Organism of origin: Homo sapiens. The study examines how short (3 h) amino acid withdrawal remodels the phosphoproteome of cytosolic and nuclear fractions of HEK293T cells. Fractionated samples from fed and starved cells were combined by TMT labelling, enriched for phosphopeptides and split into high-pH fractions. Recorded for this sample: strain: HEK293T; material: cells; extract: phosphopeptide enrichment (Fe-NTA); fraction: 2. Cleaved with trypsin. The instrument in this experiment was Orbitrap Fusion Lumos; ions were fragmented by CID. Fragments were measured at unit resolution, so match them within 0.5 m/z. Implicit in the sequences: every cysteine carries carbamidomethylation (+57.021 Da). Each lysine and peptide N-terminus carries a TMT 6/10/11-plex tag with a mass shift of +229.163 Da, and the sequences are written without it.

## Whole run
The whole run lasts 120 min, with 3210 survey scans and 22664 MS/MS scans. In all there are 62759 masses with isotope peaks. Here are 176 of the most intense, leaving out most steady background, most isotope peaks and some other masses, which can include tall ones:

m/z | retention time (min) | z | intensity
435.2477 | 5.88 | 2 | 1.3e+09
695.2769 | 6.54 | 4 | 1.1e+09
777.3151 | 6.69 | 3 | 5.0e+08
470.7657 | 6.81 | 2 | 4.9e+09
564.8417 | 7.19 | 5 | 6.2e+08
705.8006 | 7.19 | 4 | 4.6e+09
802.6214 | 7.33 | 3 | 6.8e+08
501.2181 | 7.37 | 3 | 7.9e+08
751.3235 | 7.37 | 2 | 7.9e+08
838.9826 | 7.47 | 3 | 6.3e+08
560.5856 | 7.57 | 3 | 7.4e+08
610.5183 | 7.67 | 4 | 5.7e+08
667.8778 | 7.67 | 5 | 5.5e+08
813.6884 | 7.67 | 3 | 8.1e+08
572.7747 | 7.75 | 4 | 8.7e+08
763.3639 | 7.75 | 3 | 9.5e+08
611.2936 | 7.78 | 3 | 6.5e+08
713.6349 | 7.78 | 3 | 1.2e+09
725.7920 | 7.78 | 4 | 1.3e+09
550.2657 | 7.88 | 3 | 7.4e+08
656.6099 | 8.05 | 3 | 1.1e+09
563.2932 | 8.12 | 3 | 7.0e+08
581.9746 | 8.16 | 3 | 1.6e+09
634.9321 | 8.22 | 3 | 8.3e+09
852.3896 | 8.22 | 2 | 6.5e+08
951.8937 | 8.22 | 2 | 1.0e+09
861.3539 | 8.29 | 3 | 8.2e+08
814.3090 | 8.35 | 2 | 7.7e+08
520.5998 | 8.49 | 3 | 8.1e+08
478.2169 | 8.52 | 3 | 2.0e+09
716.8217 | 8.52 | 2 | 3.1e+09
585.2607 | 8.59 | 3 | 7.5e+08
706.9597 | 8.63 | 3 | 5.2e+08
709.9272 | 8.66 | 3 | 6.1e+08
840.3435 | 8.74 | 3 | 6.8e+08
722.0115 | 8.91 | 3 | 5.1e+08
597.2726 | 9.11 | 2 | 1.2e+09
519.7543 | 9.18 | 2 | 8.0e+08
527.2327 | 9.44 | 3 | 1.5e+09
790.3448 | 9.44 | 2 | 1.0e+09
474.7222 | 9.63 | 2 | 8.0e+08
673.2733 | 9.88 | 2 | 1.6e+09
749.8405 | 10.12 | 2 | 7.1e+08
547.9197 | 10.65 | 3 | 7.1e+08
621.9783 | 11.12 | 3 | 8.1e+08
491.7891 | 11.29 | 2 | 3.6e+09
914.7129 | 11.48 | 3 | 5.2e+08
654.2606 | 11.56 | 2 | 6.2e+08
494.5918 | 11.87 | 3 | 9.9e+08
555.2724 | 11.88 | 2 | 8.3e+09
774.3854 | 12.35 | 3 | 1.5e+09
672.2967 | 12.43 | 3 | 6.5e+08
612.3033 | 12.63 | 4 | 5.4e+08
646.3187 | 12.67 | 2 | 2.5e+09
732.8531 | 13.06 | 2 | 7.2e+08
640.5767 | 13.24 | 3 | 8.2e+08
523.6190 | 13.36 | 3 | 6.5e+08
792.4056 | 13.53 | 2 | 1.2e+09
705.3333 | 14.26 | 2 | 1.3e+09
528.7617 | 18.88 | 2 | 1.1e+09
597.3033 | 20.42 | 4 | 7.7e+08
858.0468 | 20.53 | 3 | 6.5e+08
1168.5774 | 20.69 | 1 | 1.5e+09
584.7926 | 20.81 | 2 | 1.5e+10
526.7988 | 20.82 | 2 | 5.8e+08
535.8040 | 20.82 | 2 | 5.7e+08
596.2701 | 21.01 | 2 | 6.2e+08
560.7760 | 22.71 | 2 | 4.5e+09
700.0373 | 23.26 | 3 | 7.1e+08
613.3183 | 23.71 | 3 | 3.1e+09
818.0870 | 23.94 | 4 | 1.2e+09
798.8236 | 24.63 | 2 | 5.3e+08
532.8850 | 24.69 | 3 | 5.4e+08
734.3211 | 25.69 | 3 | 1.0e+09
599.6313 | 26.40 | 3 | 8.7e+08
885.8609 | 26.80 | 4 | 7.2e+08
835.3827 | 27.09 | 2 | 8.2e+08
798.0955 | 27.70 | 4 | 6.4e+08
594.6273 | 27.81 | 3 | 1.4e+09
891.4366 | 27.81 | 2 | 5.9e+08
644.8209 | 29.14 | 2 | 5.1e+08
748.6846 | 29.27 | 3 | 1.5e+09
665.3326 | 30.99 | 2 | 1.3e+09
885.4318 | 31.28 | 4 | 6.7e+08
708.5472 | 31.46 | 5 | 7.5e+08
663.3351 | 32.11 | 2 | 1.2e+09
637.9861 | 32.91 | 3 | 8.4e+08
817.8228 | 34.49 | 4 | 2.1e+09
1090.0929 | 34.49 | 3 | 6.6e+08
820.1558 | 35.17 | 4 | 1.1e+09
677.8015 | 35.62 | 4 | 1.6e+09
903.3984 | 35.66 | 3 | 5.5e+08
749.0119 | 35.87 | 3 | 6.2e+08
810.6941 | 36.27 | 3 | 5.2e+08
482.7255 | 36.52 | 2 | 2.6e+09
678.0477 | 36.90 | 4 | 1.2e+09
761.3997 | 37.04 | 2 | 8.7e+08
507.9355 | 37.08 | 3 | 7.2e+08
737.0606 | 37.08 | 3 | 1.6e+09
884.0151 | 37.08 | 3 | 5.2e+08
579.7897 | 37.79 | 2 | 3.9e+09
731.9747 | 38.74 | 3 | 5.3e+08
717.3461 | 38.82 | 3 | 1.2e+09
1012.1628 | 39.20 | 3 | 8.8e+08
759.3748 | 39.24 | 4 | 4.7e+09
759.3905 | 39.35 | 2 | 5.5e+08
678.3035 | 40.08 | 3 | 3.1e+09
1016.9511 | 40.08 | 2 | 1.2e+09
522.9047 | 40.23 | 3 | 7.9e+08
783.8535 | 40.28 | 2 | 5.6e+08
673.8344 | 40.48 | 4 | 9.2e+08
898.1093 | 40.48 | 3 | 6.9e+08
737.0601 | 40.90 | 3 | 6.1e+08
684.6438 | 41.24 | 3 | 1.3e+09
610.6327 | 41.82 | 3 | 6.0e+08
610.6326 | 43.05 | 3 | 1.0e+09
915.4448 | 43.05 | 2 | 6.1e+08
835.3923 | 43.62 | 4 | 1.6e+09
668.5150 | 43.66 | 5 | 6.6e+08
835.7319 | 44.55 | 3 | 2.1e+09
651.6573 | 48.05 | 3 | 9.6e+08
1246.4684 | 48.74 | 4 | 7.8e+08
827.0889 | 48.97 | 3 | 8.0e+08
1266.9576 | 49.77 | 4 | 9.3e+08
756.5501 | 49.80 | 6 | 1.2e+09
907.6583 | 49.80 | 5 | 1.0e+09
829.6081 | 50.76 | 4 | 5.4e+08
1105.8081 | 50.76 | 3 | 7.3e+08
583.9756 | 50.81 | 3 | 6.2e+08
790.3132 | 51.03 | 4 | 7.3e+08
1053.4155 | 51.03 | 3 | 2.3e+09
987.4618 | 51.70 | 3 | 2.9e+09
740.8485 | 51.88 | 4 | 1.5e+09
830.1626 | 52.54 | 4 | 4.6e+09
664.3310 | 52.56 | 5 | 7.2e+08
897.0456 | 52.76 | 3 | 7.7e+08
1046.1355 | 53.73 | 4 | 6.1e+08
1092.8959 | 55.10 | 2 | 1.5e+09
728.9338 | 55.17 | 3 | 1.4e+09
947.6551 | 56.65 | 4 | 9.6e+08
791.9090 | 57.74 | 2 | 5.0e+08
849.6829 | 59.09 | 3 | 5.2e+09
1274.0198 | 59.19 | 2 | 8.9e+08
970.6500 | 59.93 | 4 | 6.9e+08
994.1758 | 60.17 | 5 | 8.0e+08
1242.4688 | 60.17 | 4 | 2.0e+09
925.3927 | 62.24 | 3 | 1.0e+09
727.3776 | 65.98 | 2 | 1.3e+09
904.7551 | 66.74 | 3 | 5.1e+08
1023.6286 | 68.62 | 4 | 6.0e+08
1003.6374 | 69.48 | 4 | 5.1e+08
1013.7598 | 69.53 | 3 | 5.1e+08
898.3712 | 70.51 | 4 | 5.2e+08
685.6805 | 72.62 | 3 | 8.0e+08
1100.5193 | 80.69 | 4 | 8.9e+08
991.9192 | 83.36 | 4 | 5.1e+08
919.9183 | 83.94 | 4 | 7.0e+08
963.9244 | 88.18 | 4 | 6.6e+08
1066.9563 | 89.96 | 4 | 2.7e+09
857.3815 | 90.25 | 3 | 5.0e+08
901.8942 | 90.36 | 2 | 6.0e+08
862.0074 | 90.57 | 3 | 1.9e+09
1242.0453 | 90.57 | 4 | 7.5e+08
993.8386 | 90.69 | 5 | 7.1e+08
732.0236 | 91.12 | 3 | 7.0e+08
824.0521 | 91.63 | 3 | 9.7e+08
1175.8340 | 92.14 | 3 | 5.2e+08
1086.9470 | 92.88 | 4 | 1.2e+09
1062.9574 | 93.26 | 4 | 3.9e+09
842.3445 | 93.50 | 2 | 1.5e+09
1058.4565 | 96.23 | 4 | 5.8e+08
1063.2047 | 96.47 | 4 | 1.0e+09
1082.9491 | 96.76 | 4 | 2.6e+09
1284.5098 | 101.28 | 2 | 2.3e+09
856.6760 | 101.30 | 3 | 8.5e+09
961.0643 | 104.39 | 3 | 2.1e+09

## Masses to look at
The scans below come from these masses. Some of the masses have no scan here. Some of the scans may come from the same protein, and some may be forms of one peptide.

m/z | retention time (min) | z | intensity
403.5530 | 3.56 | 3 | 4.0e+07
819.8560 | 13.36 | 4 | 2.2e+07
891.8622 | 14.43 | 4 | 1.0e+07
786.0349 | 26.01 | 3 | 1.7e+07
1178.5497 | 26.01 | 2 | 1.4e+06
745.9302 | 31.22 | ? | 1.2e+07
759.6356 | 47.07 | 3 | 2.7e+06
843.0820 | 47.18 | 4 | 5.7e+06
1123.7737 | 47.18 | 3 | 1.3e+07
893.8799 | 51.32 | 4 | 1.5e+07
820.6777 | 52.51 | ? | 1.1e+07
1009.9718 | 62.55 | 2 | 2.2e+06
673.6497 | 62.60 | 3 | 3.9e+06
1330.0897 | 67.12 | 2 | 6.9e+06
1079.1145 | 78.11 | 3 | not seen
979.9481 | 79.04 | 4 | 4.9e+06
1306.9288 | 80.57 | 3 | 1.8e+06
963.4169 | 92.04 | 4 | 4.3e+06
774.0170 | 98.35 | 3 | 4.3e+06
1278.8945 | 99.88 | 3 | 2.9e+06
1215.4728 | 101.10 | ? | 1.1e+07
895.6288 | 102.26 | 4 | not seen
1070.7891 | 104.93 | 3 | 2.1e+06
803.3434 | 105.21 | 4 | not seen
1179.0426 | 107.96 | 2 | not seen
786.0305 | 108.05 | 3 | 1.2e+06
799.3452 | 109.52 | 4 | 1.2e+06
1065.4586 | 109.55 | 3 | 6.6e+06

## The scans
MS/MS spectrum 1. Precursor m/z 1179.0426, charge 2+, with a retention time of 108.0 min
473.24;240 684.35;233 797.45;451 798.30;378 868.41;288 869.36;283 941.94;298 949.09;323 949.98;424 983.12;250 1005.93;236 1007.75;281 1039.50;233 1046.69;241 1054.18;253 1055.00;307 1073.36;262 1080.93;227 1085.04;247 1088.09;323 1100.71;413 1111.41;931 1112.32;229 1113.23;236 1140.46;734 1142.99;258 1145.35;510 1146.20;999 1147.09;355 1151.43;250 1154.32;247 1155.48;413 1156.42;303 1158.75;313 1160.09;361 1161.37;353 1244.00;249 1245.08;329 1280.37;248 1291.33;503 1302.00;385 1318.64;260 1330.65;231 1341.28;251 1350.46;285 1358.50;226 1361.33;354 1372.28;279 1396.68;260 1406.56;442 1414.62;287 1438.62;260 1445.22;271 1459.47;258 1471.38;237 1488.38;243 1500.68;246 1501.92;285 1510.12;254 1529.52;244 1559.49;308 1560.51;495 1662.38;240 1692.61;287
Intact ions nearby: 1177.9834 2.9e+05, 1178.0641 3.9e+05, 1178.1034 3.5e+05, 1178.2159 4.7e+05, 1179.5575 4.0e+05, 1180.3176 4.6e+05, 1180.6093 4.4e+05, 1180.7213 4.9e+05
Fragment matches: -
Top candidate: not identified

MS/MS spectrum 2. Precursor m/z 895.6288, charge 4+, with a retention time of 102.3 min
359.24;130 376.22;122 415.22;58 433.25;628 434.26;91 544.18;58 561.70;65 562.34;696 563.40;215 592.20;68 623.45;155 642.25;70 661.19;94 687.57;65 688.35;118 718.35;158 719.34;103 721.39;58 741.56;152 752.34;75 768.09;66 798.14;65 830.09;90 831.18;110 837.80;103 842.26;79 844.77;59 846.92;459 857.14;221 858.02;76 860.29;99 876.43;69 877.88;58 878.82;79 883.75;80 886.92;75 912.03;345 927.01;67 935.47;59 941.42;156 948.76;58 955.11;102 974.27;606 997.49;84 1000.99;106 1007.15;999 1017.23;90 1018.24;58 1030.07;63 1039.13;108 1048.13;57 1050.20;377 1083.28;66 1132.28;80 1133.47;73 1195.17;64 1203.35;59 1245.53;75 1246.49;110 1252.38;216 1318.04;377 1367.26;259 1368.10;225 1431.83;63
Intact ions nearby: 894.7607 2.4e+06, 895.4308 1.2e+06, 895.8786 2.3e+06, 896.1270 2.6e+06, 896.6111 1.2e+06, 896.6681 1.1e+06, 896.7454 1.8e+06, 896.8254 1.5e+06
Fragment matches: 359.24 b1+, 376.22 y1+, 415.22 y2-H2O+, 433.25 y2+, 434.26 y2+ 13C, 562.34 y3+, 563.40 y3+ 13C, 623.45 b9++, 642.25 b4+, 661.19 y10++ or y4+, 718.35 y5+, 1030.07 y15-H2O++, 1039.13 y15++, 1245.53 b9+, 1252.38 b18++, 1367.26 b20++
Top candidate: EPGEVEFDIEEDYT(+79.97)T(+79.97)DEDMVEGVEGK
Match confidence: about even
Other possibilities: EPGEVEFDIEEDY(+79.97)T(+79.97)TDEDMVEGVEGK (less likely); EPGEVEFDIEEDY(+79.97)TT(+79.97)DEDMVEGVEGK (less likely)

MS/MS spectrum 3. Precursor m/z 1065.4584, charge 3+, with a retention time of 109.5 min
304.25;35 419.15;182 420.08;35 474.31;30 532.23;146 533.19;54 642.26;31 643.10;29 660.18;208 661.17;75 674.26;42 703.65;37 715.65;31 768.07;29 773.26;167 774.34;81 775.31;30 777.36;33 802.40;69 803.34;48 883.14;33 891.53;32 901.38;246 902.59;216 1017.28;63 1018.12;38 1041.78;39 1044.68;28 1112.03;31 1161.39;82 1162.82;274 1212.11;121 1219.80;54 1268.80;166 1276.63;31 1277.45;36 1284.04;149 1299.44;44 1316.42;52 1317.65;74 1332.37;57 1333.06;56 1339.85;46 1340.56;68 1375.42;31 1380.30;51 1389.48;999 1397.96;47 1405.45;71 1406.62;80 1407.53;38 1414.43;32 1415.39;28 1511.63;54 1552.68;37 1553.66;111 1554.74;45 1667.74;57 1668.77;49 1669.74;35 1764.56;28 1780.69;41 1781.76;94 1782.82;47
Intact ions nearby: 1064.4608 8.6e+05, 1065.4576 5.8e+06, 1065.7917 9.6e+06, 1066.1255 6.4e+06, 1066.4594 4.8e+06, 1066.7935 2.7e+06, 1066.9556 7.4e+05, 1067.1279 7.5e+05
Fragment matches: 304.25 y2+, 419.15 y3+, 420.08 y3+ 13C, 474.31 b2+, 532.23 y4+, 533.19 y4+ 13C, 642.26 y5-H2O+, 660.18 y5+, 661.17 y5+ 13C, 674.26 b4+, 773.26 y6+, 774.34 y6+ 13C, 802.40 b5+, 901.38 b6+, 1161.39 b8+, 1162.82 b18-H3PO4++, 1299.44 y10+, 1405.45 b10+, 1414.43 y11+, 1415.39 y11+ 13C, 1552.68 b11+, 1667.74 b12+, 1668.77 b12+ 13C, 1780.69 b13+
Top candidate: LMAEQVMEDEFDLDS(+79.97)DDELQIDER
Match confidence: almost certain

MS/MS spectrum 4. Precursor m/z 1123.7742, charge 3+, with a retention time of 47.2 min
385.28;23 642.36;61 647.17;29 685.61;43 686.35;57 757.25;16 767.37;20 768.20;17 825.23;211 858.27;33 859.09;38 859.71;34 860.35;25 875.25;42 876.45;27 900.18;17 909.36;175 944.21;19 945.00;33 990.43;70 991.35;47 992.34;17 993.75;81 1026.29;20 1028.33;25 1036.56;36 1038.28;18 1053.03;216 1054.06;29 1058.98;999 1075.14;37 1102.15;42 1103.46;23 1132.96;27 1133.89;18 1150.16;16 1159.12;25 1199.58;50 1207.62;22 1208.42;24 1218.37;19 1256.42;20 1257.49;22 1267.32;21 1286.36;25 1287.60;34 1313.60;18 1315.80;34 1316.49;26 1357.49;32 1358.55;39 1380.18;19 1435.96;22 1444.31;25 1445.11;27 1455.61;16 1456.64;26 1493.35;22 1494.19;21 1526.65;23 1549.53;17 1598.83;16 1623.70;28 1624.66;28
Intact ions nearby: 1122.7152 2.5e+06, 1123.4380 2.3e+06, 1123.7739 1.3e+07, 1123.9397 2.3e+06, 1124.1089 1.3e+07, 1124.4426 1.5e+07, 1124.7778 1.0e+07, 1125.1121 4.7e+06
Fragment matches: 385.28 y3+, 642.36 y5+, 647.17 b4+, 757.25 y6+, 767.37 b11++, 825.23 b12++, 859.09 b13-H3PO4++, 875.25 b6+, 909.36 b14-H3PO4++, 990.43 b7+, 991.35 b7+ 13C, 993.75 b15++, 1207.62 b19-H3PO4++, 1286.36 y11-H3PO4+, 1357.49 y12-H3PO4+, 1444.31 b23-H3PO4++, 1456.64 y13-H3PO4+
Top candidate: SQSDLDDQHDYDS(+79.97)VAS(+79.97)DEDTDQEPLR
Match confidence: highly likely
Other possibilities: SQSDLDDQHDYDS(+79.97)VASDEDT(+79.97)DQEPLR (less likely)

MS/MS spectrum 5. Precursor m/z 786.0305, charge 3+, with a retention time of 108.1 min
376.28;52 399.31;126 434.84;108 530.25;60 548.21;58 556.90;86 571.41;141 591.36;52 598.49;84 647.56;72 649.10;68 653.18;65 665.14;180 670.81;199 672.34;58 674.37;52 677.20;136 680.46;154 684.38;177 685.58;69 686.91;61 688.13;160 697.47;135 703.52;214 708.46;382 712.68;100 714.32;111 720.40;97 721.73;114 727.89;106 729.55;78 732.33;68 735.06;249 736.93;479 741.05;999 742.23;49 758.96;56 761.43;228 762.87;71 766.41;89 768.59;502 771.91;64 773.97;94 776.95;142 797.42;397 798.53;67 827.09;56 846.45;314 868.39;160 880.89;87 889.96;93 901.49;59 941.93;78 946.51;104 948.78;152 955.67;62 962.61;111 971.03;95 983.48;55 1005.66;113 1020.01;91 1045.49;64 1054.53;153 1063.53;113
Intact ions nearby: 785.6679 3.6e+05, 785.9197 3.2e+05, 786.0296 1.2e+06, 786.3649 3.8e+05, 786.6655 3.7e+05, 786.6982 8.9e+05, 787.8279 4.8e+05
Fragment matches: 571.41 b4+, 591.36 b10-H3PO4++, 665.14 y6+, 684.38 b5+, 697.47 b12-H3PO4++, 797.42 b6+, 798.53 b6+ 13C, 846.45 b14++, 868.39 b7+, 880.89 b15-H2O++, 889.96 b15++, 946.51 b16-H2O++, 962.61 y9+, 971.03 b17-H3PO4++, 983.48 b8+, 1020.01 b17++, 1054.53 b18-H2O++, 1063.53 b18++
Top candidate: NGAVLIADES(+79.97)DPAESMESLV
Match confidence: highly likely

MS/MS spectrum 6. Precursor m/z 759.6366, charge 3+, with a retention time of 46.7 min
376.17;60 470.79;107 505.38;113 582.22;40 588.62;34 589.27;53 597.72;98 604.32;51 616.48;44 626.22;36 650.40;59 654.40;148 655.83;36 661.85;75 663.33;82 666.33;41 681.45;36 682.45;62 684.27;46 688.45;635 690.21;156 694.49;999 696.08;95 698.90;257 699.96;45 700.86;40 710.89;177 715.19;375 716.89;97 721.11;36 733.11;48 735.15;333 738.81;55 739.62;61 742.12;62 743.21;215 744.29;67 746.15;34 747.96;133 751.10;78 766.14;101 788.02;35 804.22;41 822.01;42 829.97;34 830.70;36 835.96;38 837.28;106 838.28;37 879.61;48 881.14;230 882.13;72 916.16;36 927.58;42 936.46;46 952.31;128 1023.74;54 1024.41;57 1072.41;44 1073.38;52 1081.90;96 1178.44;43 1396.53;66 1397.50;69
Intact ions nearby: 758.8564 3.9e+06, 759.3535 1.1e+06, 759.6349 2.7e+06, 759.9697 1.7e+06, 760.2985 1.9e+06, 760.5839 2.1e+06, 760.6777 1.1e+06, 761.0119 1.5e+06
Fragment matches: 505.38 b9-H3PO4++, 597.72 b10++, 654.40 b11-H2O++, 663.33 b11++, 690.21 b12-H2O++ or b12-NH3++, 698.90 b12++, 742.12 b14-H3PO4++, 766.14 y7-H2O+, 881.14 y8+, 882.13 y8+ 13C, 936.46 b7+, 952.31 y9+, 1081.90 b19++, 1396.53 b12+, 1397.50 b12+ 13C
Top candidate: LGGS(+79.97)PTNGNSMAPSS(+79.97)PDSDP
Match confidence: about even
Other possibilities: LGGS(+79.97)PTNGNSMAPSSPDS(+79.97)DP (less likely); LGGS(+79.97)PTNGNSMAPS(+79.97)SPDSDP (less likely)

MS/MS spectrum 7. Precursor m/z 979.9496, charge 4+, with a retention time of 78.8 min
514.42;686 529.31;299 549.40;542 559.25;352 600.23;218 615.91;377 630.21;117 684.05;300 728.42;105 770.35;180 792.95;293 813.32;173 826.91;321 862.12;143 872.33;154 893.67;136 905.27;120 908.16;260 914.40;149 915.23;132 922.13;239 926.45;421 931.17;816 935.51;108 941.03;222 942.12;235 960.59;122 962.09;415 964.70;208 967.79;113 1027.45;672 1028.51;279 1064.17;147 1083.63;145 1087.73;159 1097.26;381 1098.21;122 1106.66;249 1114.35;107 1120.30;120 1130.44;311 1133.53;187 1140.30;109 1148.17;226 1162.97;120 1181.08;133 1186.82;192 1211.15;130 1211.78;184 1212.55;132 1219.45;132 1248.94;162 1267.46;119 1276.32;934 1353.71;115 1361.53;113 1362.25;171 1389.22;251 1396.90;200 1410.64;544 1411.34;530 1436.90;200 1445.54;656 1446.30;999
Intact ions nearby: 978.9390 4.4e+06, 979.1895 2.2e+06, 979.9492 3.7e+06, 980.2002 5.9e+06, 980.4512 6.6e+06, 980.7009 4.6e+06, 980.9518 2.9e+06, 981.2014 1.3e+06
Fragment matches: 514.42 y10++, 529.31 y5+, 600.23 y6+, 684.05 y13++, 770.35 y8+, 813.32 b6+, 862.12 y16++, 926.45 y17++, 935.51 y25+++, 1027.45 y10+, 1028.51 y10+ 13C, 1083.63 y20++, 1133.53 b19++, 1148.17 y21++, 1211.78 b20++ or y22++, 1276.32 b21++, 1361.53 b11-H2O+, 1389.22 b23++, 1396.90 b24-H3PO4++, 1445.54 b24++
Top candidate: ENSGPVENGVS(+79.97)DQEGEEQAREPELPCGLAPAVSR
Match confidence: more likely than not
Other possibilities: ENS(+79.97)GPVENGVSDQEGEEQAREPELPCGLAPAVSR (less likely)

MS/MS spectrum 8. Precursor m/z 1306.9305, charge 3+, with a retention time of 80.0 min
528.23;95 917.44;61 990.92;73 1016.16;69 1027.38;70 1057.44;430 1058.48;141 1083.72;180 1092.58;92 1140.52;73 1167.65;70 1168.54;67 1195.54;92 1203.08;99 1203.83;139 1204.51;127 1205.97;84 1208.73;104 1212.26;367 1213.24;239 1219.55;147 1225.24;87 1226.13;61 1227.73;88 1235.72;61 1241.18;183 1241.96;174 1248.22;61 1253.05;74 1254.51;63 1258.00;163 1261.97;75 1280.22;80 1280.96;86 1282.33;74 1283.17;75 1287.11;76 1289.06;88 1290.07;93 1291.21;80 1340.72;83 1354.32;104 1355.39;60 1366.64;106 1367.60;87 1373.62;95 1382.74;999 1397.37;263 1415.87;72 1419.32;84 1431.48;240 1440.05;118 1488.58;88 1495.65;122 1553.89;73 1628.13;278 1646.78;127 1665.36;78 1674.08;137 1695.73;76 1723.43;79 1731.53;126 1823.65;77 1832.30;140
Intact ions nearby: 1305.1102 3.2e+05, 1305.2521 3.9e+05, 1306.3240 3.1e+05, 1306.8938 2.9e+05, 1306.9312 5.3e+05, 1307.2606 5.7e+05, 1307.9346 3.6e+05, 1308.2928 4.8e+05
Fragment matches: 990.92 y18++, 1027.38 y10+, 1057.44 b8+, 1058.48 b8+ 13C, 1083.72 y20++, 1140.52 y11+, 1195.54 b10-H2O+, 1203.08 b20-H2O++ or y22-H2O++, 1212.26 y22++ or b20++, 1227.73 b21-H3PO4++, 1340.72 b23-H3PO4++, 1366.64 y13+, 1367.60 y13+ 13C, 1397.37 b24-H3PO4++, 1431.48 y26++, 1440.05 y27-H3PO4++, 1488.58 y27++, 1495.65 y14+, 1695.73 b29++, 1723.43 y32++, 1731.53 y33-H3PO4++, 1823.65 b33-H3PO4++
Top candidate: ENSGPVEN(+0.98)GVS(+79.97)DQEGEEQAREPELPCGLAPAVSR isolated at M+1
Match confidence: highly likely

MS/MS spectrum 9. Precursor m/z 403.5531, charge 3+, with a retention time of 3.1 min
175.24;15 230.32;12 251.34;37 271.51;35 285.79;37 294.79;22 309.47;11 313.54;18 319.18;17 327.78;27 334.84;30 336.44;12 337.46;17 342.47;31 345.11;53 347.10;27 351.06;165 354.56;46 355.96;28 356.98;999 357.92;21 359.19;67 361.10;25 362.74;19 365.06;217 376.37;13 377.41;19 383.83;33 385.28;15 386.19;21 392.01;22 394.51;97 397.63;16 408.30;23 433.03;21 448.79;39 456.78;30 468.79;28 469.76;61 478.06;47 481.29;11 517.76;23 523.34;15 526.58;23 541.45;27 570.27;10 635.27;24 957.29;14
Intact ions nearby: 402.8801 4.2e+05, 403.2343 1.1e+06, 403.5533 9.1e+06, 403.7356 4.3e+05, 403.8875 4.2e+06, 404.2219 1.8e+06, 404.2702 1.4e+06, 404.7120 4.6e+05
Fragment matches: 251.34 b2++, 271.51 y4++, 285.79 b3-H3PO4++, 345.11 b1+, 433.03 y6++, 468.79 b6-H3PO4++, 517.76 b6++, 541.45 y4+
Top candidate: DRS(+79.97)PLRR
Match confidence: about even

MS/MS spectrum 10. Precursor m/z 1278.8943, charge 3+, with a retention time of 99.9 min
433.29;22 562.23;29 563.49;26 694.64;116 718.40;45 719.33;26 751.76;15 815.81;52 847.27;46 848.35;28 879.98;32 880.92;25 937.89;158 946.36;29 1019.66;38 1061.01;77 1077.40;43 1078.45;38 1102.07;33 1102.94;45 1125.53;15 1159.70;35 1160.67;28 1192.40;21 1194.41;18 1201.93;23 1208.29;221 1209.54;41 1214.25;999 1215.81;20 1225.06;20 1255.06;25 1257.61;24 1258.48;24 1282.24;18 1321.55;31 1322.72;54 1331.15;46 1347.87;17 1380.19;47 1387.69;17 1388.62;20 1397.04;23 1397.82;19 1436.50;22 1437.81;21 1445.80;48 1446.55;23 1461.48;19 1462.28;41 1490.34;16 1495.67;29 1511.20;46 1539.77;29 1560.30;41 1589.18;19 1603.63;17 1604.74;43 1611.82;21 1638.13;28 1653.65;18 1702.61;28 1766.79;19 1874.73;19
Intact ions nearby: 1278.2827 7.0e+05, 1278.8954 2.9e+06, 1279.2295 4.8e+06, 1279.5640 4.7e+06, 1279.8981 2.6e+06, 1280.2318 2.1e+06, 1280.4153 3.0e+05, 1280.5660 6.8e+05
Fragment matches: 433.29 y2+, 562.23 y3+, 694.64 b10++, 718.40 y5+, 719.33 y5+ 13C, 847.27 y6+, 848.35 y6+ 13C, 879.98 b13++, 937.89 b14++, 946.36 y7+, 1077.40 y8+, 1125.53 b8+, 1192.40 y9+, 1208.29 b18-H3PO4++, 1257.61 b18++, 1321.55 y10+, 1436.50 y11+, 1445.80 b22-H3PO4++
Top candidate: VREPGEVEFDIEEDYT(+79.97)T(+79.97)DEDMVEGVEGK
Match confidence: more likely than not
Other possibilities: VREPGEVEFDIEEDY(+79.97)T(+79.97)TDEDMVEGVEGK (less likely); VREPGEVEFDIEEDY(+79.97)TT(+79.97)DEDMVEGVEGK (less likely)

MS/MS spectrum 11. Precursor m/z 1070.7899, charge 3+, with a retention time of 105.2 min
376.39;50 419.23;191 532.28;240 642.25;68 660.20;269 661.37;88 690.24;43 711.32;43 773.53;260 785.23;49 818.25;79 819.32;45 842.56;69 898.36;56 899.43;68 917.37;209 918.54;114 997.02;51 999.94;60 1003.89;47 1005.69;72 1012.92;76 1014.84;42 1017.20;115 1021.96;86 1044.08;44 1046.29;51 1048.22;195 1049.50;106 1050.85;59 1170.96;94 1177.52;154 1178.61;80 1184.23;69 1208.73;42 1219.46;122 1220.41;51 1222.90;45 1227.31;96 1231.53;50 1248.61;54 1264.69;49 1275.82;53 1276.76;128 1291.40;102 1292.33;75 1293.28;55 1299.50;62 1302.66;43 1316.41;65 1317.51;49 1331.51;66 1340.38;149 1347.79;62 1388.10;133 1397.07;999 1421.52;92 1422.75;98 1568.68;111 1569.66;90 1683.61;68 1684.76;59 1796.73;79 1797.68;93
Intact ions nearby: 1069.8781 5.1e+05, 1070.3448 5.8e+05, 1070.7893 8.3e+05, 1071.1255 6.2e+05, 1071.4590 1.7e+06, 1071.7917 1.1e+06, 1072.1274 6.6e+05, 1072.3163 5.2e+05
Relative to scan 3, the neutral mass is about 15.99 Da heavier. Recurring here: scan 3's y3+, y4+, y5+, y6+ and y10+. Moved by the same mass: scan 3's b4+ to 690.24, b5+ to 818.25, b6+ to 917.37, b8+ to 1177.52, b10+ to 1421.52.
Fragment matches: 419.23 y3+, 532.28 y4+, 642.25 y5-H2O+, 660.20 y5+, 661.37 y5+ 13C, 690.24 b4+, 773.53 y6+, 818.25 b5+, 819.32 b5+ 13C, 842.56 b12++, 917.37 b6+, 918.54 b6+ 13C, 1017.20 y16++ or y8+, 1048.22 b7+ or b16-H3PO4++, 1170.96 b18-H3PO4++, 1177.52 b8+, 1178.61 b8+ 13C, 1219.46 b18++, 1227.31 b19-H3PO4++, 1276.76 y21-H3PO4++, 1291.40 b20-H3PO4++, 1299.50 y10+, 1340.38 b20++, 1347.79 b21-H3PO4++, 1397.07 b21++, 1421.52 b10+, 1568.68 b11+, 1569.66 b11+ 13C, 1683.61 b12+, 1684.76 b12+ 13C, 1796.73 b13+, 1797.68 b13+ 13C
Top candidate: LM(+15.99)AEQVMEDEFDLDS(+79.97)DDELQIDER
Match confidence: almost certain

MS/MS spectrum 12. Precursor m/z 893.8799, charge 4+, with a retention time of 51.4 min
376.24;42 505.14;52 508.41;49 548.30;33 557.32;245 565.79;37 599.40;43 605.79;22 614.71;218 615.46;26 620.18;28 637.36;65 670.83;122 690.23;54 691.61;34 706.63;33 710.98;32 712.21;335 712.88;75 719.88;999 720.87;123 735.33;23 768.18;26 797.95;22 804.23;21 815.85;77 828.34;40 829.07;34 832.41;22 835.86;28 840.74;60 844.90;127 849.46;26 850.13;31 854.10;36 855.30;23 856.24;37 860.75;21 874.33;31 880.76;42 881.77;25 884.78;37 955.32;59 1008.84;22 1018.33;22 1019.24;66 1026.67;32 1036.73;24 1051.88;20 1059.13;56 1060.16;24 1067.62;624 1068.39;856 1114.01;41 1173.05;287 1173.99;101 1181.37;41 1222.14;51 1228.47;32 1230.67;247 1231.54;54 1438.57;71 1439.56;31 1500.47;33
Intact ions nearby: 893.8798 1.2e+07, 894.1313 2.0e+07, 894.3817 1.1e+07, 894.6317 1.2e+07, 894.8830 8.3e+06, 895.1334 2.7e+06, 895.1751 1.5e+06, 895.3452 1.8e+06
Fragment matches: 376.24 y1+, 557.32 y7++, 565.79 y8-H3PO4++, 614.71 y8++, 670.83 y10-H3PO4++, 719.88 y10++, 735.33 y4+, 768.18 b5+, 832.41 b12++, 849.46 y11-H3PO4++, 1019.24 b14-H3PO4++, 1067.62 b15-H3PO4++, 1068.39 b14++, 1173.05 b16++, 1228.47 y8+, 1230.67 b17++, 1438.57 y10+, 1439.56 y10+ 13C, 1500.47 b11+
Top candidate: GAS(+79.97)ENEEEDDDYNKPLDPNS(+79.97)DDEK
Match confidence: highly likely

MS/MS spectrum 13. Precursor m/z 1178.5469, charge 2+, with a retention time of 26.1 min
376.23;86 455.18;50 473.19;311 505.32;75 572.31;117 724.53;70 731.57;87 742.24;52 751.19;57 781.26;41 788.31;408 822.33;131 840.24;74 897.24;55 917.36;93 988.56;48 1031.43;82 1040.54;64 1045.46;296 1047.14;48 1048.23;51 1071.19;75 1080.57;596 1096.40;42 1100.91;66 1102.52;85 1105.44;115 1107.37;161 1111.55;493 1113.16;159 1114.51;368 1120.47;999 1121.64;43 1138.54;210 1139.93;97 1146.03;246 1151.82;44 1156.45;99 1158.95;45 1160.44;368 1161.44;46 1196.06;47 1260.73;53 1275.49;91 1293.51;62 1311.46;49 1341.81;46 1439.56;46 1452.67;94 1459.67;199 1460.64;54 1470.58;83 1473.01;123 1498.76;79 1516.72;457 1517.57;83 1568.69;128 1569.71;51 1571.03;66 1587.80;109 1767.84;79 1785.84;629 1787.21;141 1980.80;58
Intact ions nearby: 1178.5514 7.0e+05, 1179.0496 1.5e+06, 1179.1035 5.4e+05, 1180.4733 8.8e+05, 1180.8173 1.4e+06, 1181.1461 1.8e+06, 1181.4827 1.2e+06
Fragment matches: 376.23 y1+ or a2+, 473.19 b3-H3PO4+, 505.32 y2+, 731.57 y4+, 742.24 b6-H3PO4+, 751.19 b5-H2O+, 788.31 y5+, 822.33 b6-H2O+, 840.24 b6+, 897.24 b7+, 917.36 y6+, 988.56 y7+, 1045.46 y8+, 1156.45 y9-H2O+, 1275.49 y10+, 1293.51 b11-H2O+, 1311.46 b11+, 1341.81 b13-H3PO4+, 1439.56 b13+, 1459.67 y12+, 1460.64 y12+ 13C, 1470.58 b14-H3PO4+, 1498.76 y13-H2O+, 1516.72 y13+, 1517.57 y13+ 13C, 1568.69 b14+, 1587.80 y14+, 1767.84 y16-H2O+, 1785.84 y16+, 1980.80 b18+
Top candidate: SSS(+79.97)PTAGPSTEGAEGPEEK
Match confidence: more likely than not
Other possibilities: SS(+79.97)SPTAGPSTEGAEGPEEK (less likely); S(+79.97)SSPTAGPSTEGAEGPEEK (less likely)

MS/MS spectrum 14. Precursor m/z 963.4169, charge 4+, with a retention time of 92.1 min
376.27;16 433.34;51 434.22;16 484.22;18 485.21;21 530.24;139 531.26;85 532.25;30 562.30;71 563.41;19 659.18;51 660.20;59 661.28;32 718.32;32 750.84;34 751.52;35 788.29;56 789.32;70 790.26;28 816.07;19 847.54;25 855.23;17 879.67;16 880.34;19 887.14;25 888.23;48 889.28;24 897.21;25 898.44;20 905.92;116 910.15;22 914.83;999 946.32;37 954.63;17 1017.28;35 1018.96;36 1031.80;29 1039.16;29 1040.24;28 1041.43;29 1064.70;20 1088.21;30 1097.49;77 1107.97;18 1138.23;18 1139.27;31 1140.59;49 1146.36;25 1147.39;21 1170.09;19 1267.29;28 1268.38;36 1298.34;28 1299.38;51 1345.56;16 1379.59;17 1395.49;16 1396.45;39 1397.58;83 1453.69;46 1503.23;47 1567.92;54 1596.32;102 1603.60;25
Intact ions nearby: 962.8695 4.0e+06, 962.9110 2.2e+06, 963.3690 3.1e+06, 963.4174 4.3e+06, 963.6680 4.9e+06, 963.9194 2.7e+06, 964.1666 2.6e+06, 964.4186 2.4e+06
Fragment matches: 376.27 y1+, 433.34 y2+, 434.22 y2+ 13C, 485.21 b2+, 562.30 y3+, 563.41 y3+ 13C, 718.32 y5+, 750.84 b11++, 847.54 y6+, 1018.96 b15++, 1453.69 b22-H3PO4++, 1596.32 b25-H3PO4++
Top candidate: VREPGEVEFDIEEDYT(+79.97)T(+79.97)DEDM(+15.99)VEGVEGK
Match confidence: more likely than not
Other possibilities: VREPGEVEFDIEEDY(+79.97)TT(+79.97)DEDM(+15.99)VEGVEGK (less likely); VREPGEVEFDIEEDY(+79.97)T(+79.97)TDEDM(+15.99)VEGVEGK (less likely)

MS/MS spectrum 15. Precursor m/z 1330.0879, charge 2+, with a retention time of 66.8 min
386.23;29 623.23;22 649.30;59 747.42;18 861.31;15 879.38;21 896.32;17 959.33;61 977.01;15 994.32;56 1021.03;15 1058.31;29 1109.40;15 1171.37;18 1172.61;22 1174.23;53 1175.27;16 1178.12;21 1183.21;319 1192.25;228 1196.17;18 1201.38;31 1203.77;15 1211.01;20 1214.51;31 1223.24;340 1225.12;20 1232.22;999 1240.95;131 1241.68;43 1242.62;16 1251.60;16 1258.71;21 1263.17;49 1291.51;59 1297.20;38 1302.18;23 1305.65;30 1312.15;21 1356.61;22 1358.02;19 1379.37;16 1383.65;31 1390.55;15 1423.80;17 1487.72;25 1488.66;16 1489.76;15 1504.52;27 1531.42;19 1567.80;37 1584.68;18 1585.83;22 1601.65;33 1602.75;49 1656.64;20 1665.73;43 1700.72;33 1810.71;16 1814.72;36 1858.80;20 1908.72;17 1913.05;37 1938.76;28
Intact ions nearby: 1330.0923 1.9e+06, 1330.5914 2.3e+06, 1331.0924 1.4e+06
Fragment matches: 386.23 b1+, 623.23 y5+, 649.30 b4-H3PO4+, 896.32 y8-H3PO4+, 959.33 b6+, 994.32 y8+, 1109.40 y9+, 1172.61 b9-H3PO4+, 1291.51 y11-H3PO4+, 1383.65 b10+, 1390.55 y12-H3PO4+, 1567.80 b12-H3PO4+, 1601.65 y13+, 1602.75 y14-H3PO4+, 1665.73 b12+, 1700.72 y14+, 1814.72 y16-H3PO4+, 1938.76 b15-H3PO4+
Top candidate: RPPS(+79.97)PDVIVLS(+79.97)DNEQPSS(+79.97)PR
Match confidence: more likely than not
Other possibilities: RPPS(+79.97)PDVIVLS(+79.97)DNEQPS(+79.97)SPR (less likely)

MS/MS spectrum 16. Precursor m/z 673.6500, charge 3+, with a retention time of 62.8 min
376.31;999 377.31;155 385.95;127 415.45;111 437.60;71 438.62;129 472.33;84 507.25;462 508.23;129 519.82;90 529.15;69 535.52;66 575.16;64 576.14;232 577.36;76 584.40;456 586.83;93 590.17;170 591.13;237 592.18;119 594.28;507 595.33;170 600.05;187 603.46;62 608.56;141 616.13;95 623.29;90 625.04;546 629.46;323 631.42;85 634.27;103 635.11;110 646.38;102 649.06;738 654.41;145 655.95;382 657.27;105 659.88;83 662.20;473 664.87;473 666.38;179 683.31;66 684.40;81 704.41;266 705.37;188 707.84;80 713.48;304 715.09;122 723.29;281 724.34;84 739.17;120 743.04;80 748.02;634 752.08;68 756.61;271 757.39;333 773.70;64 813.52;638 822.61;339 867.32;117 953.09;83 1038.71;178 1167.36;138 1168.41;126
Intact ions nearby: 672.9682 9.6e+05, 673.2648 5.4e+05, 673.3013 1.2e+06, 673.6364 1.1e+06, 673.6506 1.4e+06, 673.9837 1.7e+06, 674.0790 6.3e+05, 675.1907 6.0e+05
Fragment matches: 376.31 y1+, 377.31 y1+ 13C, 472.33 b2+, 507.25 y2+, 508.23 y2+ 13C, 519.82 b7++, 535.52 b8-H3PO4++, 575.16 b8-H2O++, 584.40 b8++, 594.28 y3+, 595.33 y3+ 13C, 600.05 b9-H3PO4++, 634.27 y9++, 649.06 b9++, 654.41 b4-H3PO4+, 704.41 b10-H2O++, 707.84 b11-H3PO4++, 713.48 b10++, 723.29 y4+, 724.34 y4+ 13C, 748.02 b11-H2O++, 752.08 b4+, 813.52 b12-H2O++, 822.61 b12++, 867.32 b5+, 1167.36 b8+, 1168.41 b8+ 13C
Top candidate: LES(+79.97)IDGNEEESMK
Match confidence: almost certain

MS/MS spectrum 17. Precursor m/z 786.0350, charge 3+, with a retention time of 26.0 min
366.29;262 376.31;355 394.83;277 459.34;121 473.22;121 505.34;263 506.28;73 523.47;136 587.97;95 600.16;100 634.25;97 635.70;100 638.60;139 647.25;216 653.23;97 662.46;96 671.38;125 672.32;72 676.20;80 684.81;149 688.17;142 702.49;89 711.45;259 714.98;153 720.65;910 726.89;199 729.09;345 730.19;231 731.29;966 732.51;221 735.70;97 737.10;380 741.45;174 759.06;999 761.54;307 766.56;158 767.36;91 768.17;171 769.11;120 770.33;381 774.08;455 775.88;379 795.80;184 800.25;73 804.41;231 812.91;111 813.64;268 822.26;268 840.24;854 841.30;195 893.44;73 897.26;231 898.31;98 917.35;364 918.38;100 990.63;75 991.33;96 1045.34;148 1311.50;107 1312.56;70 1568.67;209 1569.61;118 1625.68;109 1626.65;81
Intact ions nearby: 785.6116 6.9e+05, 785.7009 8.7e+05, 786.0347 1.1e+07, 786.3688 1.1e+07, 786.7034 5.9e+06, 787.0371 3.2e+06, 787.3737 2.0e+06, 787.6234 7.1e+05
Fragment matches: 366.29 y4++, 376.31 y1+ or a2+, 394.83 y5++, 459.34 y6++, 473.22 b3-H3PO4+, 505.34 y2+, 506.28 y2+ 13C, 587.97 y9++, 634.25 y3+, 635.70 b12-H3PO4++, 638.60 y10++, 647.25 b11-H2O++, 671.38 b13-H3PO4++, 684.81 b12++, 720.65 b13++, 731.29 y4+, 735.70 b14-H3PO4++, 759.06 y13++, 770.33 y5-H2O+, 775.88 b14-H2O++, 804.41 b15-H2O++, 812.91 b16-H3PO4++, 813.64 b15++, 822.26 b6-H2O+, 840.24 b6+, 841.30 b6+ 13C, 893.44 y16++, 897.26 b7+, 898.31 b7+ 13C, 917.35 y6+, 918.38 y6+ 13C, 991.33 b18++, 1045.34 y8+, 1311.50 b11+, 1312.56 b11+ 13C, 1568.67 b14+, 1569.61 b14+ 13C, 1625.68 b15+, 1626.65 b15+ 13C
Top candidate: SSS(+79.97)PTAGPSTEGAEGPEEK
Match confidence: more likely than not
Other possibilities: SS(+79.97)SPTAGPSTEGAEGPEEK (less likely)

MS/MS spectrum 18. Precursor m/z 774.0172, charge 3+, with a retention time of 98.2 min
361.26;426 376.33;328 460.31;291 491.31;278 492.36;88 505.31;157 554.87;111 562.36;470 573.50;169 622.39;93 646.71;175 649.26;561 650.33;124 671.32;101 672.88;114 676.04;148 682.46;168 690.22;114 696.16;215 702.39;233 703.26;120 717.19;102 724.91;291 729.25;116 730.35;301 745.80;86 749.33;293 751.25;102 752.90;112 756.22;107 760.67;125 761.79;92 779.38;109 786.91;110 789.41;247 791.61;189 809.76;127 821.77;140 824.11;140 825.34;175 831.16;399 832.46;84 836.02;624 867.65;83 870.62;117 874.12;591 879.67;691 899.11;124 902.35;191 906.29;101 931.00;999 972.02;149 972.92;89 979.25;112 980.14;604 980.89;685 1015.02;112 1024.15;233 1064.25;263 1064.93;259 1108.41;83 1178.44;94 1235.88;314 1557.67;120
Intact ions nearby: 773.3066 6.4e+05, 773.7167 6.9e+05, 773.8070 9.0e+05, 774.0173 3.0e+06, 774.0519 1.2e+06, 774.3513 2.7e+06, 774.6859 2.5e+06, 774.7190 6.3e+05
Fragment matches: 361.26 y3+, 376.33 b4++, 460.31 y4+, 573.50 y5+, 646.71 b9-H3PO4++, 696.16 b9++ or b10-H3PO4++, 702.39 y6+, 703.26 y6+ 13C, 745.80 b10++, 751.25 b4+, 809.76 b11++, 825.34 b12-H3PO4++, 874.12 b12++, 931.00 b13++, 980.89 b14++, 1015.02 b15-H2O++, 1024.15 b15++, 1108.41 b7+
Top candidate: YDENEDLS(+79.97)DVEEIVSVR
Match confidence: highly likely

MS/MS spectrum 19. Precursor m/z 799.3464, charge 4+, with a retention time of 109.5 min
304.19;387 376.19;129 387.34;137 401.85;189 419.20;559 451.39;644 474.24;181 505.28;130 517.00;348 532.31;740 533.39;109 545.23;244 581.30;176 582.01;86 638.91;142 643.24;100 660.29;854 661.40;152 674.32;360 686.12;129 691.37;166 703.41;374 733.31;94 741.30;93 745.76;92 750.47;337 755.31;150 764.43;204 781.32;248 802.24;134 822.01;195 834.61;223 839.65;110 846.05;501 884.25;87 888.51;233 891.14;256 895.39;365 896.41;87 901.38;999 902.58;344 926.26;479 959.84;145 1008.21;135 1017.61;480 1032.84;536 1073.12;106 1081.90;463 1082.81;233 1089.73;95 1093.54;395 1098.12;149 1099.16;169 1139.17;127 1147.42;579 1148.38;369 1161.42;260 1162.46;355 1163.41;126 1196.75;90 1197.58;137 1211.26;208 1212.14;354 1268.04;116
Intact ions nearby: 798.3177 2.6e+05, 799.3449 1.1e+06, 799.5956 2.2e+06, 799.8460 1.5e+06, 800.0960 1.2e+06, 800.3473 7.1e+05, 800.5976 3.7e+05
Same neutral mass as scan 3, at another charge and at about the same time. Recurring here: scan 3's b2+, b4+, b6+, b8+, y2+, y3+, y4+ and y5+.
Fragment matches: 304.19 y2+, 387.34 y6++, 419.20 y3+, 474.24 b2+, 532.31 y4+, 533.39 y4+ 13C, 545.23 b3+, 643.24 y5-NH3+, 660.29 y5+, 661.40 y5+ 13C, 674.32 b4+, 755.31 y12-H2O++ or y6-H2O+, 764.43 y12++, 822.01 y13++, 834.61 b12++, 891.14 b13++, 895.39 y14++, 901.38 b6+, 959.84 y15++, 1017.61 y8+ or y16++, 1073.12 y17-H2O++, 1081.90 y17++, 1089.73 b16++, 1098.12 b17-H3PO4++, 1147.42 y18++ or b17++, 1161.42 b8+, 1162.46 b18-H3PO4++, 1268.04 b19++
Top candidate: LMAEQVMEDEFDLDS(+79.97)DDELQIDER
Match confidence: almost certain

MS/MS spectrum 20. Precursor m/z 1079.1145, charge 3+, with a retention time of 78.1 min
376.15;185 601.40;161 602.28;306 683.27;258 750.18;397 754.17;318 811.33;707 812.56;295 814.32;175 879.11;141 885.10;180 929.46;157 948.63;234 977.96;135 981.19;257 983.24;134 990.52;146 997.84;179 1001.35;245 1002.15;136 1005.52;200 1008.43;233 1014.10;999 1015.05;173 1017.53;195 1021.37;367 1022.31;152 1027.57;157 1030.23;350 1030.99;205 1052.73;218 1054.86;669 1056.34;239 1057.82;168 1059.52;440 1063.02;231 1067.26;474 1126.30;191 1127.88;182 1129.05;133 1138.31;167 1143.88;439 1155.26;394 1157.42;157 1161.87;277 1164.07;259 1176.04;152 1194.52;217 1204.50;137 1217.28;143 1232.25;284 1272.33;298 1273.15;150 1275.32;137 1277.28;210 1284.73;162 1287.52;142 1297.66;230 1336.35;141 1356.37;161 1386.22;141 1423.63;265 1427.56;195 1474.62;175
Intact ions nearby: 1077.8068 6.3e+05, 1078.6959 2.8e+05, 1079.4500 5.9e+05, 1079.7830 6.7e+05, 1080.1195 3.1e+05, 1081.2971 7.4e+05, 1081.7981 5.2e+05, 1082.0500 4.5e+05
Fragment matches: 376.15 y1+, 683.27 y3+, 750.18 y11++, 754.17 y4+, 811.33 y5+, 885.10 b5+, 997.84 y16-H3PO4++, 1014.10 b6+, 1015.05 b6+ 13C, 1164.07 b18-H3PO4++, 1176.04 y18++, 1272.33 b8+, 1273.15 b8+ 13C, 1277.28 b20++, 1386.22 b9+
Top candidate: TES(+79.97)EEEEENAS(+79.97)LDEQDSLGACFK
Match confidence: about even
Other possibilities: TES(+79.97)EEEEENASLDEQDS(+79.97)LGACFK (about even); T(+79.97)ESEEEEENAS(+79.97)LDEQDSLGACFK (less likely)

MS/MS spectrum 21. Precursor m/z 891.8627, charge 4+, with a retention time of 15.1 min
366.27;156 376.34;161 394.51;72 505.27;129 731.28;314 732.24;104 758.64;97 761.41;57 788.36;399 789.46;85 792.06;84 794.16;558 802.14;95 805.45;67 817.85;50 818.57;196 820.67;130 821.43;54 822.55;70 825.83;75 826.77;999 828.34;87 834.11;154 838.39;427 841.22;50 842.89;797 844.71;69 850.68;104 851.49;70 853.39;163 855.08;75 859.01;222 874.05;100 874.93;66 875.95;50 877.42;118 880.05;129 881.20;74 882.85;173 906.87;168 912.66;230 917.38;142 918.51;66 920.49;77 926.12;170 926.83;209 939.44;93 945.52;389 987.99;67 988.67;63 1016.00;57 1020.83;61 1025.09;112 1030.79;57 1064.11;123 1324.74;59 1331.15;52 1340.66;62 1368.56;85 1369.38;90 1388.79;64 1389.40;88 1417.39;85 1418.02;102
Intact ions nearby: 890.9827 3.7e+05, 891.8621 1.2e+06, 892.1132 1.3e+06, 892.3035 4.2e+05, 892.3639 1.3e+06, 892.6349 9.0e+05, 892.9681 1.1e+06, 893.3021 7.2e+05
Fragment matches: -
Top candidate: unassigned

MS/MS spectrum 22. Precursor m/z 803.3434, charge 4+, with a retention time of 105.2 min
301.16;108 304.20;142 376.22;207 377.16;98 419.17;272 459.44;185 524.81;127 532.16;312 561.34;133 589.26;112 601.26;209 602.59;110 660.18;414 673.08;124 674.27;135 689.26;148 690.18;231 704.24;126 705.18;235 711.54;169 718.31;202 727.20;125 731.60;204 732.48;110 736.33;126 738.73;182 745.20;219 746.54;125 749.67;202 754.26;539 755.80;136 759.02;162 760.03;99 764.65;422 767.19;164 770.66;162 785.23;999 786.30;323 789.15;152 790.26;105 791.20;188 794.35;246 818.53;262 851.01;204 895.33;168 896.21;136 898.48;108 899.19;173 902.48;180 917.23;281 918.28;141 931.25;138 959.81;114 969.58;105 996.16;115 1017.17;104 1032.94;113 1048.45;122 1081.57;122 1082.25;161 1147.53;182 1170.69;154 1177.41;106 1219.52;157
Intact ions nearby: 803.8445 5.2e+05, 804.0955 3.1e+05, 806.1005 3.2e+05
Same neutral mass as scan 11, at another charge and at about the same time. The peaks in common include that scan's b4+, b6+, b8+, b18++, y3+, y4+ and y5+.
Fragment matches: 304.20 y2+, 419.17 y3+, 532.16 y4+, 561.34 b3+, 660.18 y5+, 690.18 b4+, 764.65 y12++, 895.33 y14++, 902.48 y7+, 917.23 b6+, 918.28 b6+ 13C, 959.81 y15++, 1017.17 y16++ or y8+, 1032.94 y17-H3PO4++, 1048.45 b7+ or b16-H3PO4++, 1147.53 y18++, 1170.69 b18-H3PO4++, 1177.41 b8+, 1219.52 b18++
Top candidate: LM(+15.99)AEQVMEDEFDLDS(+79.97)DDELQIDER
Match confidence: almost certain

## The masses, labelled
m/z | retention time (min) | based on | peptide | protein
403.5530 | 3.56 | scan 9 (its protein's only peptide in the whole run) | DRS(+79.97)PLRR (uncertain) | RBM14 (or a close relative), if the peptide is right (rests on one peptide)
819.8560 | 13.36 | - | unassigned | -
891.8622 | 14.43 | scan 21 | unassigned | -
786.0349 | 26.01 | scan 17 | SSS(+79.97)PTAGPSTEGAEGPEEK (site uncertain) | KDM2B
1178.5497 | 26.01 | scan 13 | SSS(+79.97)PTAGPSTEGAEGPEEK (site uncertain) | KDM2B
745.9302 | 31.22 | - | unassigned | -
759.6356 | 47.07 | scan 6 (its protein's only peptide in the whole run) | LGGS(+79.97)PTNGNSMAPSS(+79.97)PDSDP (site uncertain) | NUDT10 (or a close relative) (rests on one peptide)
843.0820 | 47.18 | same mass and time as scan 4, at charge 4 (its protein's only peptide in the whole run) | SQSDLDDQHDYDS(+79.97)VAS(+79.97)DEDTDQEPLR (site uncertain) | GIT1 (rests on one peptide)
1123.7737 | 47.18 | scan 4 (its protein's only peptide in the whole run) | SQSDLDDQHDYDS(+79.97)VAS(+79.97)DEDTDQEPLR (site uncertain) | GIT1 (rests on one peptide)
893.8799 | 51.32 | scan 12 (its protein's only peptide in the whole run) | GAS(+79.97)ENEEEDDDYNKPLDPNS(+79.97)DDEK | NKX6-1 (rests on one peptide)
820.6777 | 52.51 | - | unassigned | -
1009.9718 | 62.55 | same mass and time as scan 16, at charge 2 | LES(+79.97)IDGNEEESMK | GEMIN5
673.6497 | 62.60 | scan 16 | LES(+79.97)IDGNEEESMK | GEMIN5
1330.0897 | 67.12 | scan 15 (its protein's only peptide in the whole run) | RPPS(+79.97)PDVIVLS(+79.97)DNEQPSS(+79.97)PR (site uncertain) | GATAD2A (rests on one peptide)
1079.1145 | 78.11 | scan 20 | TES(+79.97)EEEEENAS(+79.97)LDEQDSLGACFK (site uncertain) | PHF8
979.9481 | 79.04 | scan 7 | ENSGPVENGVS(+79.97)DQEGEEQAREPELPCGLAPAVSR (site uncertain) | GEMIN5
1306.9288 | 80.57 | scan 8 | ENSGPVEN(+0.98)GVS(+79.97)DQEGEEQAREPELPCGLAPAVSR isolated at M+1 | GEMIN5
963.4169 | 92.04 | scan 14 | VREPGEVEFDIEEDYT(+79.97)T(+79.97)DEDM(+15.99)VEGVEGK (site uncertain) | PHF8
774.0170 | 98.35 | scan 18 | YDENEDLS(+79.97)DVEEIVSVR | KDM2B
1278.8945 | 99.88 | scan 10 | VREPGEVEFDIEEDYT(+79.97)T(+79.97)DEDMVEGVEGK (site uncertain) | PHF8
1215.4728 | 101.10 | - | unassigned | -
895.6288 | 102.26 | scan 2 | EPGEVEFDIEEDYT(+79.97)T(+79.97)DEDMVEGVEGK (site uncertain) | PHF8
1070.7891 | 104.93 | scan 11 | LM(+15.99)AEQVMEDEFDLDS(+79.97)DDELQIDER | PHF8
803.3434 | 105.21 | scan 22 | LM(+15.99)AEQVMEDEFDLDS(+79.97)DDELQIDER | PHF8
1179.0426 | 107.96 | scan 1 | unassigned | -
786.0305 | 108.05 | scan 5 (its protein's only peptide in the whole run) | NGAVLIADES(+79.97)DPAESMESLV | PTPRG (rests on one peptide)
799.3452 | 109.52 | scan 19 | LMAEQVMEDEFDLDS(+79.97)DDELQIDER | PHF8
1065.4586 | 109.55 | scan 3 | LMAEQVMEDEFDLDS(+79.97)DDELQIDER | PHF8

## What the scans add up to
- Scans 2, 3, 10, 11, 14, 19, 20 and 22: 4 peptides of Histone lysine demethylase PHF8 (PHF8, Q9UPP1). These scans cover residues 637-660, 690-717 and 824-846 of its 1060 residues.
- Scans 7, 8 and 16: 2 peptides of Gem-associated protein 5 (GEMIN5, Q8TEQ6). These scans cover residues 755-801 of its 1508 residues.
- Scans 13, 17 and 18: 2 peptides of Lysine-specific demethylase 2B (KDM2B, Q8NHM5). These scans cover residues 50-66 and 912-930 of its 1336 residues.